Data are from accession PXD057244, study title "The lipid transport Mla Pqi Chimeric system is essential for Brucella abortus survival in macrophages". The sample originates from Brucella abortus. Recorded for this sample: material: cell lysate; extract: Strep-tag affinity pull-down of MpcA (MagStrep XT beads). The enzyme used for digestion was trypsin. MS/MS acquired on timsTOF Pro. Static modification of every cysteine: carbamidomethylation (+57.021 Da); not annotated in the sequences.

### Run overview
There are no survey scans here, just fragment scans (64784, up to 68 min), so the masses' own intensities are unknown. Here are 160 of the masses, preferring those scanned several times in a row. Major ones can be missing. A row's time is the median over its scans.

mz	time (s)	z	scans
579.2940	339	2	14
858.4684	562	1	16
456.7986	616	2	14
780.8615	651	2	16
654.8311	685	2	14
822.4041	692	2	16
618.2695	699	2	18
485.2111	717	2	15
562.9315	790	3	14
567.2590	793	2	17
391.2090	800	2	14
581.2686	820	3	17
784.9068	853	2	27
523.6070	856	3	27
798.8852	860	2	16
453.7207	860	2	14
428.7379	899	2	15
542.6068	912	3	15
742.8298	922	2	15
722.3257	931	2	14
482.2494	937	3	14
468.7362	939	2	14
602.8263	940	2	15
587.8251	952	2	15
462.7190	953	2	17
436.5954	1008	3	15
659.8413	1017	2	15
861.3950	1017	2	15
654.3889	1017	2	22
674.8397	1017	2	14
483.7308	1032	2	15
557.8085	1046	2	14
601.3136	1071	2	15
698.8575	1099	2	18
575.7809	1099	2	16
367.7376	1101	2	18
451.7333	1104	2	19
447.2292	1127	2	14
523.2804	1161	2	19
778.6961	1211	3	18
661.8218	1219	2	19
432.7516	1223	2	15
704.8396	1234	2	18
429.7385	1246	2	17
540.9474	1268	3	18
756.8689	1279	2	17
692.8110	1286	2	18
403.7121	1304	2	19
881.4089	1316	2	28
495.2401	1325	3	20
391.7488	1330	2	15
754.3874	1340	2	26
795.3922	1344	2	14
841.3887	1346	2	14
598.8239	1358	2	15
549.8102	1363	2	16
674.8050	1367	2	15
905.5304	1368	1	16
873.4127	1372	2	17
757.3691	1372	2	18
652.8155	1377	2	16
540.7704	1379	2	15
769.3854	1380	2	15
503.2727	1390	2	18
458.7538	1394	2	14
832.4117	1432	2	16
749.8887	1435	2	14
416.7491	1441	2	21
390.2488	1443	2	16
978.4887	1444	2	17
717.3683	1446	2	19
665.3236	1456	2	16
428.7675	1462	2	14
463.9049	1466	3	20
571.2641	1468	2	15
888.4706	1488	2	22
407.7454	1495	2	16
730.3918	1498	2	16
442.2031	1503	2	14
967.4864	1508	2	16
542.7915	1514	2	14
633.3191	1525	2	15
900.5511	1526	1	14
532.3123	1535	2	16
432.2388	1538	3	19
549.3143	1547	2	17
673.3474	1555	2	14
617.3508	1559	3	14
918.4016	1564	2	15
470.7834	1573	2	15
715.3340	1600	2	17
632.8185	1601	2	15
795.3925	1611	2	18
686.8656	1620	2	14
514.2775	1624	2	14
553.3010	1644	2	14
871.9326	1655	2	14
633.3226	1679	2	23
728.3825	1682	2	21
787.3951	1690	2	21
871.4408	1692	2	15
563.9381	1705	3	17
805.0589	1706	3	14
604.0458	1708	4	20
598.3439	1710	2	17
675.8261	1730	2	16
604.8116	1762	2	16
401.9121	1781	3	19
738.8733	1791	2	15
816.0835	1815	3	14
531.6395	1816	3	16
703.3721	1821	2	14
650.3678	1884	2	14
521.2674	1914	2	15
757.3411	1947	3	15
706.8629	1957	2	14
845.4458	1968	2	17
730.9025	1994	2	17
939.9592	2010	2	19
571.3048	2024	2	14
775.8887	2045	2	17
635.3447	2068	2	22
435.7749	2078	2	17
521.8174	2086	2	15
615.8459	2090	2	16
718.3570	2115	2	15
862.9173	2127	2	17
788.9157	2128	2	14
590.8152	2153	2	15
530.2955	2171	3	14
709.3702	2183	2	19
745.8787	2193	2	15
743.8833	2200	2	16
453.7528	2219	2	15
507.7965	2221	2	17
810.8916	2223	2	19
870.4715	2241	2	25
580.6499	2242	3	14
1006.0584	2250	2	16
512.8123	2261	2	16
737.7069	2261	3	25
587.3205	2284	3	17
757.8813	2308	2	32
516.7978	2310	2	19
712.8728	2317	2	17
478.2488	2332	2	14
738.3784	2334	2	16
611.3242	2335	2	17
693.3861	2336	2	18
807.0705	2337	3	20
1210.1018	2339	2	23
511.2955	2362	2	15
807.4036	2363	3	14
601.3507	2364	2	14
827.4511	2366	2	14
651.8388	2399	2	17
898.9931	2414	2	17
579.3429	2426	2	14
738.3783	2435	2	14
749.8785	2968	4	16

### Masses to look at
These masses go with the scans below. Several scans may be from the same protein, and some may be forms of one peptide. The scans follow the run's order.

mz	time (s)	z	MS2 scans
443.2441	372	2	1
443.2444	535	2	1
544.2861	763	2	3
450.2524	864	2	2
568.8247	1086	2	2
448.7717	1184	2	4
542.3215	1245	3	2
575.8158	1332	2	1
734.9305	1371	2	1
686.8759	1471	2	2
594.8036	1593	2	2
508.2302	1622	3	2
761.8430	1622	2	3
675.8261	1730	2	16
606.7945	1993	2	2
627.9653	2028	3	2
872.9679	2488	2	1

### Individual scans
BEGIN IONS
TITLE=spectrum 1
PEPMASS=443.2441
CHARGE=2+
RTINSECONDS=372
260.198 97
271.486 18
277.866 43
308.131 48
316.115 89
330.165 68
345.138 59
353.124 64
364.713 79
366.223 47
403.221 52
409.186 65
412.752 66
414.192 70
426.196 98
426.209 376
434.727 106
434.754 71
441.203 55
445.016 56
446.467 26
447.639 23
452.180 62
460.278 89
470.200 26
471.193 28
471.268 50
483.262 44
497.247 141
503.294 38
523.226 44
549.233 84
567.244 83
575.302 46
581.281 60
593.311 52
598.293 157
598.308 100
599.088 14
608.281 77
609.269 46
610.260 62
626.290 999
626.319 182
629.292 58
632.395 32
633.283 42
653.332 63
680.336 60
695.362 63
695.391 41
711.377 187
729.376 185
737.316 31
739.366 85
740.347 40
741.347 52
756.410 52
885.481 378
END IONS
First choice: RPGDAELK
Confidence: 0.99
Source protein: NAD(P) transhydrogenase subunit alpha part 1 (pntA, Q579I9)
Identified fragments:
* 260.198 = y2
* 460.278 = y4
* 575.302 = y5
* 729.376 = y7
* 426.209 = b4
* 497.247 = b5
* 626.290 = b6
* 739.366 = b7
* 711.377 = y7-H2O
* 409.186 = b4-NH3
* 608.281 = b6-H2O
* 609.269 = b6-NH3
* 598.293 = a6
* 434.727 = prec-NH3²⁺
* 885.481 = prec
* 316.115 = internal-DAE

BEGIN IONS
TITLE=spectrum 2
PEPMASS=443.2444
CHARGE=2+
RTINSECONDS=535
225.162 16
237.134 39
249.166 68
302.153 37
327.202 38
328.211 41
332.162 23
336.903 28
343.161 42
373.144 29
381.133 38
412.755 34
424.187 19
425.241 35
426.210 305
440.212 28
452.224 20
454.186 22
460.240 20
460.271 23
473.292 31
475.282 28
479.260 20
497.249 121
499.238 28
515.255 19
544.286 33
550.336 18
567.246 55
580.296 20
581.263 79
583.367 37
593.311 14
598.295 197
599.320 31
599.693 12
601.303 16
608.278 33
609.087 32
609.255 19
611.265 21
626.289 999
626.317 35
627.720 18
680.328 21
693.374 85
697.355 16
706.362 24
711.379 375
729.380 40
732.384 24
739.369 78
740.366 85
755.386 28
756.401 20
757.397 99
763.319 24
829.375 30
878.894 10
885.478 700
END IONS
Same precursor as scan 1, but 3 min later. The peaks in common include that scan's b4, b5, b6, b7, y4 and y7.
First choice: RPGDAELK
Confidence: 0.98
Source protein: NAD(P) transhydrogenase subunit alpha part 1 (pntA, Q579I9)
Identified fragments:
* 460.271 = y4
* 729.380 = y7
* 426.210 = b4
* 497.249 = b5
* 626.289 = b6
* 739.369 = b7
* 711.379 = y7-H2O
* 237.134 = b2-NH3
* 608.278 = b6-H2O
* 609.255 = b6-NH3
* 598.295 = a6
* 885.478 = prec

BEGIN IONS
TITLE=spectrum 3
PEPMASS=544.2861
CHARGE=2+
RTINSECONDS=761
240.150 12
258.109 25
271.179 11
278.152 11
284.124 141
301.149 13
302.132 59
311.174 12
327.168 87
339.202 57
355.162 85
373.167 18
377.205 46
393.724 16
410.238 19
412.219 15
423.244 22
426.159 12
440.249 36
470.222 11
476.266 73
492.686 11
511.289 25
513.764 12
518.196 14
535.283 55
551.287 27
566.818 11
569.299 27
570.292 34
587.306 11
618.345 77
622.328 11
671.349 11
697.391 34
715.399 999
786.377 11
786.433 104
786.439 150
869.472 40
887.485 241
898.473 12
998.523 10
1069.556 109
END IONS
First choice: AETAPAAVTEK
Confidence: 0.99
Source protein: NAD(P) transhydrogenase subunit alpha part 1 (pntA, Q579I9)
Identified fragments:
* 377.205 = y3
* 476.266 = y4
* 618.345 = y6
* 715.399 = y7
* 786.433 = y8
* 393.724 = y8²⁺
* 887.485 = y9
* 302.132 = b3
* 373.167 = b4
* 470.222 = b5
* 697.391 = y7-H2O
* 869.472 = y9-H2O
* 998.523 = y10-H2O
* 284.124 = b3-H2O
* 355.162 = b4-H2O
* 535.283 = prec-H2O²⁺
* 339.202 = internal-PAAV
* 440.249 = internal-PAAVT

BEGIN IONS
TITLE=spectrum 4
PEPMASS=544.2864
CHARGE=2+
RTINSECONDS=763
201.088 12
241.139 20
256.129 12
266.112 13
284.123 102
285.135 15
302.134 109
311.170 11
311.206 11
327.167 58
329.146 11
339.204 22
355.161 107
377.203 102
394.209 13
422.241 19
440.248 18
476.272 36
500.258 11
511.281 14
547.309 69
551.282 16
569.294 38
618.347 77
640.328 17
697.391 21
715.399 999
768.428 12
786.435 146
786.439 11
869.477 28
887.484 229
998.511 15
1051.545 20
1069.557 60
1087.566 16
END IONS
Same precursor as scan 3 and at about the same time. Shared peaks include scan 3's b3, y3, y4, y6, y7, y8 and y9.
First choice: AETAPAAVTEK
Confidence: 0.99
Source protein: NAD(P) transhydrogenase subunit alpha part 1 (pntA, Q579I9)
Identified fragments:
* 377.203 = y3
* 476.272 = y4
* 547.309 = y5
* 618.347 = y6
* 715.399 = y7
* 786.435 = y8
* 887.484 = y9
* 201.088 = b2
* 302.134 = b3
* 697.391 = y7-H2O
* 768.428 = y8-H2O
* 869.477 = y9-H2O
* 998.511 = y10-H2O
* 500.258 = y10-NH3²⁺
* 284.123 = b3-H2O
* 355.161 = b4-H2O
* 1087.566 = prec
* 311.170 = internal-APAA
* 339.204 = internal-PAAV
* 440.248 = internal-PAAVT
* 569.294 = internal-PAAVTE

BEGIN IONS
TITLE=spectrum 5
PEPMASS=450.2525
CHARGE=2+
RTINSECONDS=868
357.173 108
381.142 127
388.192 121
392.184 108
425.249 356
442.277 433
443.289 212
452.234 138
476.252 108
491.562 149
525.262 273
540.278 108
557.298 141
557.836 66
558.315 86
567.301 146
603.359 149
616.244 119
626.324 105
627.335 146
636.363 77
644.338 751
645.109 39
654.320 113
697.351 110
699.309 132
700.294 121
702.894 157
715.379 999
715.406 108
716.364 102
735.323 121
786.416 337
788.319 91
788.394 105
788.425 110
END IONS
First choice: LAASDAPVR
Confidence: 0.99
Source protein: Uncharacterized protein (BruAb1_0710, Q57E49)
Identified fragments:
* 442.277 = y4
* 557.298 = y5
* 644.338 = y6
* 715.379 = y7
* 786.416 = y8
* 626.324 = b7
* 425.249 = y4-NH3
* 540.278 = y5-NH3
* 697.351 = y7-H2O

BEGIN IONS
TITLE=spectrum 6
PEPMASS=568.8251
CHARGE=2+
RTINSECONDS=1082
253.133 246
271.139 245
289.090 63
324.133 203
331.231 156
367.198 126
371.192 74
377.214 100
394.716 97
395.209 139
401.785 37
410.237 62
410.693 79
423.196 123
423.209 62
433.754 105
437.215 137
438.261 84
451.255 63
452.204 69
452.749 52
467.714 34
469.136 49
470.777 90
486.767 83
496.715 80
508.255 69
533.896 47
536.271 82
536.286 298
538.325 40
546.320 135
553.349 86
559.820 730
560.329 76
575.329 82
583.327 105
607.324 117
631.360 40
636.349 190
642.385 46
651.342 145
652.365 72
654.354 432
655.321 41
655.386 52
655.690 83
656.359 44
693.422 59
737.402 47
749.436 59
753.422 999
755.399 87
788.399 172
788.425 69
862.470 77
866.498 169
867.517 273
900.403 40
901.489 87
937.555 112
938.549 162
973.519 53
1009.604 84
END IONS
First choice: QAALVADHIAK
Confidence: 0.99
Source protein: NAD(P) transhydrogenase subunit alpha part 1 (pntA, Q579I9)
Identified fragments:
* 331.231 = y3
* 583.327 = y5
* 654.354 = y6
* 753.422 = y7
* 377.214 = y7²⁺
* 866.498 = y8
* 433.754 = y8²⁺
* 937.555 = y9
* 271.139 = b3
* 636.349 = y6-H2O
* 253.133 = b3-H2O
* 367.198 = b4-NH3
* 651.342 = b7-H2O
* 788.399 = b8-H2O
* 901.489 = b9-H2O
* 451.255 = b9-H2O²⁺
* 973.519 = b10-NH3
* 486.767 = b10-H2O²⁺
* 559.820 = prec-H2O²⁺
* 423.196 = internal-VADH
* 437.215 = internal-ADHI

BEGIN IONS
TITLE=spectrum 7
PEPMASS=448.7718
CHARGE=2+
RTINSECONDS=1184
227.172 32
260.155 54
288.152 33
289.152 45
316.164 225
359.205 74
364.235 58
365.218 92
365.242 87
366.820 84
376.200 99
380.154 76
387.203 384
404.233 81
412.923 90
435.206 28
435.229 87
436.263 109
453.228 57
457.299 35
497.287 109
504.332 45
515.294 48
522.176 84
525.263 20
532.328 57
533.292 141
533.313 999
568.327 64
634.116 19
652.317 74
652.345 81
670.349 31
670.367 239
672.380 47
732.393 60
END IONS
First choice: ILHPAFAK
Confidence: 0.98
Source protein: NAD(P) transhydrogenase subunit alpha part 1 (pntA, Q579I9)
Identified fragments:
* 365.218 = y3
* 436.263 = y4
* 533.313 = y5
* 670.367 = y6
* 227.172 = b2
* 364.235 = b3
* 532.328 = b5
* 504.332 = a5
* 316.164 = internal-PAF
* 387.203 = internal-PAFA
* 453.228 = internal-HPAF

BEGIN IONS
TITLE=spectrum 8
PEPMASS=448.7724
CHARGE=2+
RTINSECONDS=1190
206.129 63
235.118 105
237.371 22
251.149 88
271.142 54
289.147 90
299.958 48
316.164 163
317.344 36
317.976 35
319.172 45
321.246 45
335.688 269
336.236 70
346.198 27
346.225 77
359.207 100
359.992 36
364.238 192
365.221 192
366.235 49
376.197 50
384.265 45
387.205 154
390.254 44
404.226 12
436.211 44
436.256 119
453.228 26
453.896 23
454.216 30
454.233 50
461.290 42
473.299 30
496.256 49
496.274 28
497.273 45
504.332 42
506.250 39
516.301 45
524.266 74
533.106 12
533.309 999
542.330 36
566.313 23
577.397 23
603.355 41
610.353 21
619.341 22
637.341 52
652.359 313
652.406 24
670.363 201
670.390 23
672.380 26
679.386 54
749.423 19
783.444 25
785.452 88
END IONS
Same precursor as scan 7 and at about the same time. Recurring here: that scan's b3, y3, y4, y5 and y6.
First choice: ILHPAFAK
Confidence: 0.99
Source protein: NAD(P) transhydrogenase subunit alpha part 1 (pntA, Q579I9)
Identified fragments:
* 365.221 = y3
* 436.256 = y4
* 533.309 = y5
* 670.363 = y6
* 335.688 = y6²⁺
* 783.444 = y7
* 364.238 = b3
* 461.290 = b4
* 679.386 = b6
* 346.225 = b3-H2O
* 336.236 = a3
* 235.118 = internal-HP
* 251.149 = internal-LH
* 316.164 = internal-PAF
* 387.205 = internal-PAFA
* 453.228 = internal-HPAF

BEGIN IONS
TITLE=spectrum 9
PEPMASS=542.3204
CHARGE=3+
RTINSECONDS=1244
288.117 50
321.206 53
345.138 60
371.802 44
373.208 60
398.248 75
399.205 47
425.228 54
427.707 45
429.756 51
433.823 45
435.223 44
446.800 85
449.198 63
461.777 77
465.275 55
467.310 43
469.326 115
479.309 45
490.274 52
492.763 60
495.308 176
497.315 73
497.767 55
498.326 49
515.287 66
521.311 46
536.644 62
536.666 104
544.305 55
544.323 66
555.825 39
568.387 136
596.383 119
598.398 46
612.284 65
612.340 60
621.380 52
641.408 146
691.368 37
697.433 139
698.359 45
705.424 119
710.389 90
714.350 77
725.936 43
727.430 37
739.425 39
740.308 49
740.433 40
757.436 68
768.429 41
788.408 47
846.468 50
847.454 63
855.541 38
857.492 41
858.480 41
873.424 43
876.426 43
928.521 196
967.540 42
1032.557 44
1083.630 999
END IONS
First choice: RLGAVVTATDVRPAAK
Confidence: 0.90
Source protein: NAD(P) transhydrogenase subunit alpha part 1 (pntA, Q579I9)
Identified fragments:
* 641.408 = y6
* 321.206 = y6²⁺
* 857.492 = y8
* 928.521 = y9
* 515.287 = y10²⁺
* 398.248 = b4
* 497.315 = b5
* 596.383 = b6
* 697.433 = b7
* 1083.630 = b11
* 555.825 = y11-H2O²⁺
* 725.936 = y15-H2O²⁺
* 479.309 = b5-H2O
* 967.540 = b10-NH3
* 469.326 = a5
* 568.387 = a6
* 536.644 = prec-NH3³⁺
* 288.117 = internal-ATD
* 373.208 = internal-VTAT

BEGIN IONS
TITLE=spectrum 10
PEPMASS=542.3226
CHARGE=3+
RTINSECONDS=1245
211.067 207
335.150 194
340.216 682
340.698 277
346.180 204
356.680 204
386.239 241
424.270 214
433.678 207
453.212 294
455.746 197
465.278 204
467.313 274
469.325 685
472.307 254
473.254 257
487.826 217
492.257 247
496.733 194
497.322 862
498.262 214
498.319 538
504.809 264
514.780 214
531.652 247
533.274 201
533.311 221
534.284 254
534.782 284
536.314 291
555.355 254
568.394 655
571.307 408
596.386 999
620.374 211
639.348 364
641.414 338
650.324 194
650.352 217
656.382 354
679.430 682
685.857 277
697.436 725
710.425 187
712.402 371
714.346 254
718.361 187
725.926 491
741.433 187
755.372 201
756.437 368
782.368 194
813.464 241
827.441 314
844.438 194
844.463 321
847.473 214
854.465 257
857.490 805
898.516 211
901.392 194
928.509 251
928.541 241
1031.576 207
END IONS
The same precursor as scan 9 and at about the same time. Recurring here: scan 9's b5, b6, b7, y6, y8 and y9.
First choice: RLGAVVTATDVRPAAK
Confidence: 0.90
Source protein: NAD(P) transhydrogenase subunit alpha part 1 (pntA, Q579I9)
Identified fragments:
* 386.239 = y4
* 641.414 = y6
* 756.437 = y7
* 857.490 = y8
* 928.509 = y9
* 497.322 = b5
* 596.386 = b6
* 697.436 = b7
* 620.374 = b12²⁺
* 725.926 = y15-H2O²⁺
* 679.430 = b7-H2O
* 340.216 = b7-H2O²⁺
* 533.311 = b11-H2O²⁺
* 469.325 = a5
* 568.394 = a6
* 536.314 = prec-H2O³⁺
* 424.270 = internal-VRPA

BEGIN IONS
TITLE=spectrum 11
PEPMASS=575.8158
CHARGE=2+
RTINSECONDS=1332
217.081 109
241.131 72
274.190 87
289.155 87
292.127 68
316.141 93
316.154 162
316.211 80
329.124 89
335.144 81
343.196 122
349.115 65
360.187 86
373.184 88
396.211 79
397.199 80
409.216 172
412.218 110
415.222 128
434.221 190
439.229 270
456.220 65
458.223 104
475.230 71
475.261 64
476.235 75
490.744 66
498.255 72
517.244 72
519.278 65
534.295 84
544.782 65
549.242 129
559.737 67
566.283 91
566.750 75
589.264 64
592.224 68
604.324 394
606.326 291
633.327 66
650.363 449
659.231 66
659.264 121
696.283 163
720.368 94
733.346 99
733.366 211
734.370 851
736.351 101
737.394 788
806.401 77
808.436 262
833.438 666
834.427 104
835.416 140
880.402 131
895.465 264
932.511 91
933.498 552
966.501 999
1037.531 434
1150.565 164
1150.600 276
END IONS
First choice: IAASASQLYAR
Confidence: 0.99
Source protein: NAD(P) transhydrogenase subunit alpha part 1 (pntA, Q579I9)
Identified fragments:
* 409.216 = y3
* 650.363 = y5
* 737.394 = y6
* 808.436 = y7
* 895.465 = y8
* 966.501 = y9
* 1037.531 = y10
* 519.278 = y10²⁺
* 343.196 = b4
* 633.327 = y5-NH3
* 720.368 = y6-NH3
* 396.211 = y7-NH3²⁺
* 439.229 = y8-H2O²⁺

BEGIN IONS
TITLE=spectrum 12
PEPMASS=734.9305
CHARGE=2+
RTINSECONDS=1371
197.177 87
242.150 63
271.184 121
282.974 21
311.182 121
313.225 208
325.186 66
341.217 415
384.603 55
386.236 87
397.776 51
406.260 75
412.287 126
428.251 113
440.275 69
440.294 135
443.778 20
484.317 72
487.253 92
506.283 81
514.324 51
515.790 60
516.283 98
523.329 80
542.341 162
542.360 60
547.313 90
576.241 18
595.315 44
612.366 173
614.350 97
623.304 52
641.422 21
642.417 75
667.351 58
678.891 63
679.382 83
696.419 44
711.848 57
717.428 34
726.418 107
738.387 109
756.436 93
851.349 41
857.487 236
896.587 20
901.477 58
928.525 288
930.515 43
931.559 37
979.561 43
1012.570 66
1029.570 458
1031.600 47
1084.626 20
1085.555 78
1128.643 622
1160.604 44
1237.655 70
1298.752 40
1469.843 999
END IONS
Relative to scan 9, this peptide measures about 156.09 Da lighter. Shared peaks include that scan's y8 and y9. Shifted by that mass: scan 9's b4 to 242.150 (b3 here), b5 to 341.217 (b4 here), b6 to 440.294 (b5 here).
First choice: LGAVVTATDVRPAAK
Confidence: 0.99
Source protein: NAD(P) transhydrogenase subunit alpha part 1 (pntA, Q579I9)
Identified fragments:
* 386.236 = y4
* 542.341 = y5
* 756.436 = y7
* 857.487 = y8
* 928.525 = y9
* 1029.570 = y10
* 1128.643 = y11
* 614.350 = y12²⁺
* 1298.752 = y13
* 242.150 = b3
* 341.217 = b4
* 440.294 = b5
* 612.366 = b7
* 506.283 = y10-H2O²⁺
* 523.329 = b6-H2O
* 313.225 = a4
* 726.418 = prec-NH3²⁺

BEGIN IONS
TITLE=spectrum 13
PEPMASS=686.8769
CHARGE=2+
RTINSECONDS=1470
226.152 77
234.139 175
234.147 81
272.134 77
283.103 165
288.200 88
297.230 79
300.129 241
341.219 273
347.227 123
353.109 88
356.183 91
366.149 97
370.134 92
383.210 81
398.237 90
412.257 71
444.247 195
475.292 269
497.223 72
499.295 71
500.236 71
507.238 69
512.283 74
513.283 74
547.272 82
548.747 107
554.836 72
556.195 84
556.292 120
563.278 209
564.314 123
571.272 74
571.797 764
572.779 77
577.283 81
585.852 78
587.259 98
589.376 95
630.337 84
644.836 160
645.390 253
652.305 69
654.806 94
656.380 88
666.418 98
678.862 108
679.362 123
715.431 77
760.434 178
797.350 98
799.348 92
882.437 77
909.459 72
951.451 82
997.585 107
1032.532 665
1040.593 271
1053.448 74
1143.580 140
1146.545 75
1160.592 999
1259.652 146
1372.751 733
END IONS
First choice: LVQGNTDGLQLSK
Confidence: 0.99
Source protein: Uncharacterized protein (BruAb1_0710, Q57E49)
Identified fragments:
* 234.147 = y2
* 347.227 = y3
* 475.292 = y4
* 645.390 = y6
* 760.434 = y7
* 1032.532 = y10
* 1160.592 = y11
* 1259.652 = y12
* 630.337 = y12²⁺
* 341.219 = b3
* 398.237 = b4
* 512.283 = b5
* 1143.580 = y11-NH3
* 571.797 = y11-H2O²⁺
* 1372.751 = prec
* 300.129 = internal-QGN
* 412.257 = internal-GLQL

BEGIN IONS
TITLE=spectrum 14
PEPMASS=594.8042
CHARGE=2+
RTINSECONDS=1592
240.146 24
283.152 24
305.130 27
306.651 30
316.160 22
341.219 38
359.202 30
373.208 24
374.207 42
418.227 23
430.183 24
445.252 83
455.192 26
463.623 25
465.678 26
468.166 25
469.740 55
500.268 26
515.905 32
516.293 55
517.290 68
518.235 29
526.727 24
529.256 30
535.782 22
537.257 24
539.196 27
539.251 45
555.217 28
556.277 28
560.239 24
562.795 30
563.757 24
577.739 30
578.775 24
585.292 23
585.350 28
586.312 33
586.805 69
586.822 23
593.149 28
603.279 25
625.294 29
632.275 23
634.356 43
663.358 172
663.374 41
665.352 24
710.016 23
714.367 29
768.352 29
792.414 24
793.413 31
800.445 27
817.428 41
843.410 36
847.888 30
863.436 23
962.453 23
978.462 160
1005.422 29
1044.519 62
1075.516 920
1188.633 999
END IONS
First choice: IPDAEFAAAGAR
Confidence: 0.99
Source protein: NAD(P) transhydrogenase subunit alpha part 1 (pntA, Q579I9)
Identified fragments:
* 445.252 = y5
* 516.293 = y6
* 663.358 = y7
* 863.436 = y9
* 978.462 = y10
* 1075.516 = y11
* 529.256 = y11-H2O²⁺

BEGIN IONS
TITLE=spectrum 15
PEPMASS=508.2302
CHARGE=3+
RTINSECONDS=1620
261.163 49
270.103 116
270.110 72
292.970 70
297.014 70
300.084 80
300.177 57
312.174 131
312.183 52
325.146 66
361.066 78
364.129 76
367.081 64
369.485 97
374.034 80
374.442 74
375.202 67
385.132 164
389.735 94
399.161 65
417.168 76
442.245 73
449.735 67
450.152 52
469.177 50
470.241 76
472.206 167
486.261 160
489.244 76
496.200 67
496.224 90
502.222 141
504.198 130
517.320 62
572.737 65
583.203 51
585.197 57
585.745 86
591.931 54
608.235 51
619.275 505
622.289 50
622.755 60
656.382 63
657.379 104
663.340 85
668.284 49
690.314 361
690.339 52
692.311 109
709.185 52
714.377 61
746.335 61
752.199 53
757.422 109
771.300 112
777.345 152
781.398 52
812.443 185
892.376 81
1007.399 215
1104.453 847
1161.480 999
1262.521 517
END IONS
First choice: FITGPDDSAFCHR
Confidence: 0.99
Source protein: DUF1737 domain-containing protein (BruAb2_0352, Q579A1)
Identified fragments:
* 312.174 = y2
* 472.206 = y3
* 619.275 = y4
* 690.314 = y5
* 777.345 = y6
* 892.376 = y7
* 1007.399 = y8
* 504.198 = y8²⁺
* 1104.453 = y9
* 1161.480 = y10
* 1262.521 = y11
* 261.163 = b2
* 746.335 = b7
* 572.737 = y10-NH3²⁺
* 622.755 = y11-H2O²⁺
* 502.222 = prec-H2O³⁺
* 270.110 = internal-GPD
* 385.132 = internal-GPDD

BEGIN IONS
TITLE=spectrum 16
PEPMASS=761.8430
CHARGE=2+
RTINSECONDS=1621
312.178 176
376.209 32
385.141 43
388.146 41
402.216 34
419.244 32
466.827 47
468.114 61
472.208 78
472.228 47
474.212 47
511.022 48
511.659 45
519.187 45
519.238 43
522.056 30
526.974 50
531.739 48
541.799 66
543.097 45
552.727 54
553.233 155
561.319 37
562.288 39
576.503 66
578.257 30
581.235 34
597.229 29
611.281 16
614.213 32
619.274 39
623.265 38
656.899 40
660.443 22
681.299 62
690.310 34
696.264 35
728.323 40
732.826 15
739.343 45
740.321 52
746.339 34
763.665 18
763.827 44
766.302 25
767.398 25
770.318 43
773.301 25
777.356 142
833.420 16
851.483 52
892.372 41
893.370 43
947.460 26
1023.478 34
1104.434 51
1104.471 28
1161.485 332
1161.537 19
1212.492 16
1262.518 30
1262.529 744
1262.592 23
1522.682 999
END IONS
The same neutral mass as scan 15, at another charge and at about the same time. Shared peaks include scan 15's y3, y4, y5, y6, y7, y9, y10 and y11.
First choice: FITGPDDSAFCHR
Confidence: 0.99
Source protein: DUF1737 domain-containing protein (BruAb2_0352, Q579A1)
Identified fragments:
* 312.178 = y2
* 472.208 = y3
* 619.274 = y4
* 690.310 = y5
* 777.356 = y6
* 892.372 = y7
* 1104.434 = y9
* 552.727 = y9²⁺
* 1161.485 = y10
* 581.235 = y10²⁺
* 1262.518 = y11
* 746.339 = b7
* 728.323 = b7-H2O
* 893.370 = y7 M+1

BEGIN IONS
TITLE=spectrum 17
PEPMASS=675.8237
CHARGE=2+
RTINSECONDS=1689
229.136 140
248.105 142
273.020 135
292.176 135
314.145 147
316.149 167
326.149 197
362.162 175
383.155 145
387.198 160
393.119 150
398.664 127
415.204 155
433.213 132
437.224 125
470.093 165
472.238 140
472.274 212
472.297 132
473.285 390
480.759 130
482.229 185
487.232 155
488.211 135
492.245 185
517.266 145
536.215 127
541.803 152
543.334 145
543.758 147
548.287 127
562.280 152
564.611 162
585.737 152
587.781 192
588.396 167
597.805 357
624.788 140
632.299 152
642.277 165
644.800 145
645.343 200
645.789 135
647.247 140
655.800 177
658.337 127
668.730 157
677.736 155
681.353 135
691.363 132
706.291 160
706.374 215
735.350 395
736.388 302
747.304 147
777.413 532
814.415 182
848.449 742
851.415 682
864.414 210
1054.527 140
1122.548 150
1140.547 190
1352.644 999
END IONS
First choice: EVDGVDYTPDIK
Confidence: 0.90
Source protein: DUF1737 domain-containing protein (BruAb2_0352, Q579A1)
Identified fragments:
* 472.274 = y4
* 736.388 = y6
* 851.415 = y7
* 1122.548 = y10
* 383.155 = b4-H2O
* 482.229 = b5-H2O
* 316.149 = a3
Probably mixed in: VIYQAALTDTTR (2+), giving y4 492.245, y6 706.374, y7 777.413, y8 848.449

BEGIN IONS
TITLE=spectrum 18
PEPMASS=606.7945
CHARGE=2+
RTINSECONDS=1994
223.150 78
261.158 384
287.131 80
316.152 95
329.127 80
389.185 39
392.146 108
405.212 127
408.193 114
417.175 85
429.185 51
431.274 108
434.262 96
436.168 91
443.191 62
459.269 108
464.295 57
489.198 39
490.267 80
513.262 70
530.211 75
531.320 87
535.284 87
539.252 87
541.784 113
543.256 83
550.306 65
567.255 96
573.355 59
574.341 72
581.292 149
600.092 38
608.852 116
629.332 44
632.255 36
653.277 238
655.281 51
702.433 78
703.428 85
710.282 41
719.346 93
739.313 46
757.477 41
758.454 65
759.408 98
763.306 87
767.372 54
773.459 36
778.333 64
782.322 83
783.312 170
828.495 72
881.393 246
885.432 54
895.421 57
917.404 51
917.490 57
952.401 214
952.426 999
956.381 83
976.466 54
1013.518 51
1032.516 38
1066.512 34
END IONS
First choice: FIAVEDDEFK
Confidence: 0.90
Source protein: NAD(P) transhydrogenase subunit alpha part 1 (pntA, Q579I9)
Identified fragments:
* 653.277 = y5
* 782.322 = y6
* 881.393 = y7
* 952.426 = y8
* 261.158 = b2
* 405.212 = y3-H2O
* 392.146 = internal-DEF

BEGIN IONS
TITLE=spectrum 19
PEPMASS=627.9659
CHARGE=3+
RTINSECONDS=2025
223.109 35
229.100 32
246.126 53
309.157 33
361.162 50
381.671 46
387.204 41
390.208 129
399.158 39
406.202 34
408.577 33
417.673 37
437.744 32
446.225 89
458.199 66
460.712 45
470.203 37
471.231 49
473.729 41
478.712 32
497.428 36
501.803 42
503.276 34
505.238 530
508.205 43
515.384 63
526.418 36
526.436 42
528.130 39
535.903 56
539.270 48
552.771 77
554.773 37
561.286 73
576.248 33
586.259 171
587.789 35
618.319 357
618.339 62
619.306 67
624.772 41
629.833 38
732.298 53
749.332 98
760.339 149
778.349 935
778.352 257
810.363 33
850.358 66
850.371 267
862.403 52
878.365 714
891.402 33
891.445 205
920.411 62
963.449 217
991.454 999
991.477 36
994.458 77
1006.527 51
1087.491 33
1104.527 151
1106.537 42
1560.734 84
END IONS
First choice: no reliable match

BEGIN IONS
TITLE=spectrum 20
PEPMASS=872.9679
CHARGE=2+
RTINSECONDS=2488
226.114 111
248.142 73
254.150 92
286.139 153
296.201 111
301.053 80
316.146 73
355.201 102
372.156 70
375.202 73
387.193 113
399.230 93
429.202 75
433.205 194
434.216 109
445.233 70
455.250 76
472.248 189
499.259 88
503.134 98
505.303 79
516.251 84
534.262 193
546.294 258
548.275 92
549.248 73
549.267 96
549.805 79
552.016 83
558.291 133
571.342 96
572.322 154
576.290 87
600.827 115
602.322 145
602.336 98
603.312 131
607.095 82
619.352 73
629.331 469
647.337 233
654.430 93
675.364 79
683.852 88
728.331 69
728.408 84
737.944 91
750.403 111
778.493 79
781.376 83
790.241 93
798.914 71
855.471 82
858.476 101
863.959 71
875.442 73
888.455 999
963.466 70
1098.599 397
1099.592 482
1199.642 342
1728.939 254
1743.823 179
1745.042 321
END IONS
First choice: VFIDATPLPGYVPAER
Confidence: 0.90
Source protein: Uncharacterized protein (BruAb1_0710, Q57E49)
Identified fragments:
* 375.202 = y3
* 472.248 = y4
* 888.455 = y8
* 1098.599 = y10
* 549.805 = y10²⁺
* 1199.642 = y11
* 546.294 = b5
* 647.337 = b6
* 629.331 = b6-H2O
* 863.959 = prec-H2O²⁺

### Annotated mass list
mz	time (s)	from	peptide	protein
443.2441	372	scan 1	RPGDAELK	pntA
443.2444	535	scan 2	RPGDAELK	pntA
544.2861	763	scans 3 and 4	AETAPAAVTEK	pntA
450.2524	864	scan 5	LAASDAPVR	Uncharacterized protein (Q57E49)
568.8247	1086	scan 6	QAALVADHIAK	pntA
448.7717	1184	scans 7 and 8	ILHPAFAK	pntA
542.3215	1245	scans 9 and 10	RLGAVVTATDVRPAAK	pntA
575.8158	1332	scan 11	IAASASQLYAR	pntA
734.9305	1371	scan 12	LGAVVTATDVRPAAK	pntA
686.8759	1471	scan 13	LVQGNTDGLQLSK	Uncharacterized protein (Q57E49)
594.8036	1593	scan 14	IPDAEFAAAGAR	pntA
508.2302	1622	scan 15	FITGPDDSAFCHR	DUF1737 domain-containing protein (Q579A1)
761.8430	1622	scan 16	FITGPDDSAFCHR	DUF1737 domain-containing protein (Q579A1)
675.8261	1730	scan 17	EVDGVDYTPDIK	DUF1737 domain-containing protein (Q579A1)
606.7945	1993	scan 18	FIAVEDDEFK	pntA
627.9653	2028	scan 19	unknown	-
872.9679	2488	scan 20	VFIDATPLPGYVPAER	Uncharacterized protein (Q57E49)

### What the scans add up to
- Scans 1, 2, 3, 4, 6, 7, 8, 9, 10, 11, 12, 14 and 18: 9 peptides of NAD(P) transhydrogenase subunit alpha part 1 (pntA, Q579I9). These scans cover residues 47-58, 76-83, 188-203, 213-222, 242-252, 322-332 and 369-387 of its 425 residues.
- Scans 5, 13 and 20: 3 peptides of Uncharacterized protein (BruAb1_0710, Q57E49). These scans cover residues 51-75 and 134-146 of its 187 residues.
- Scans 15, 16 and 17: 2 peptides of DUF1737 domain-containing protein (BruAb2_0352, Q579A1). These scans cover residues 6-18 and 53-64 of its 68 residues.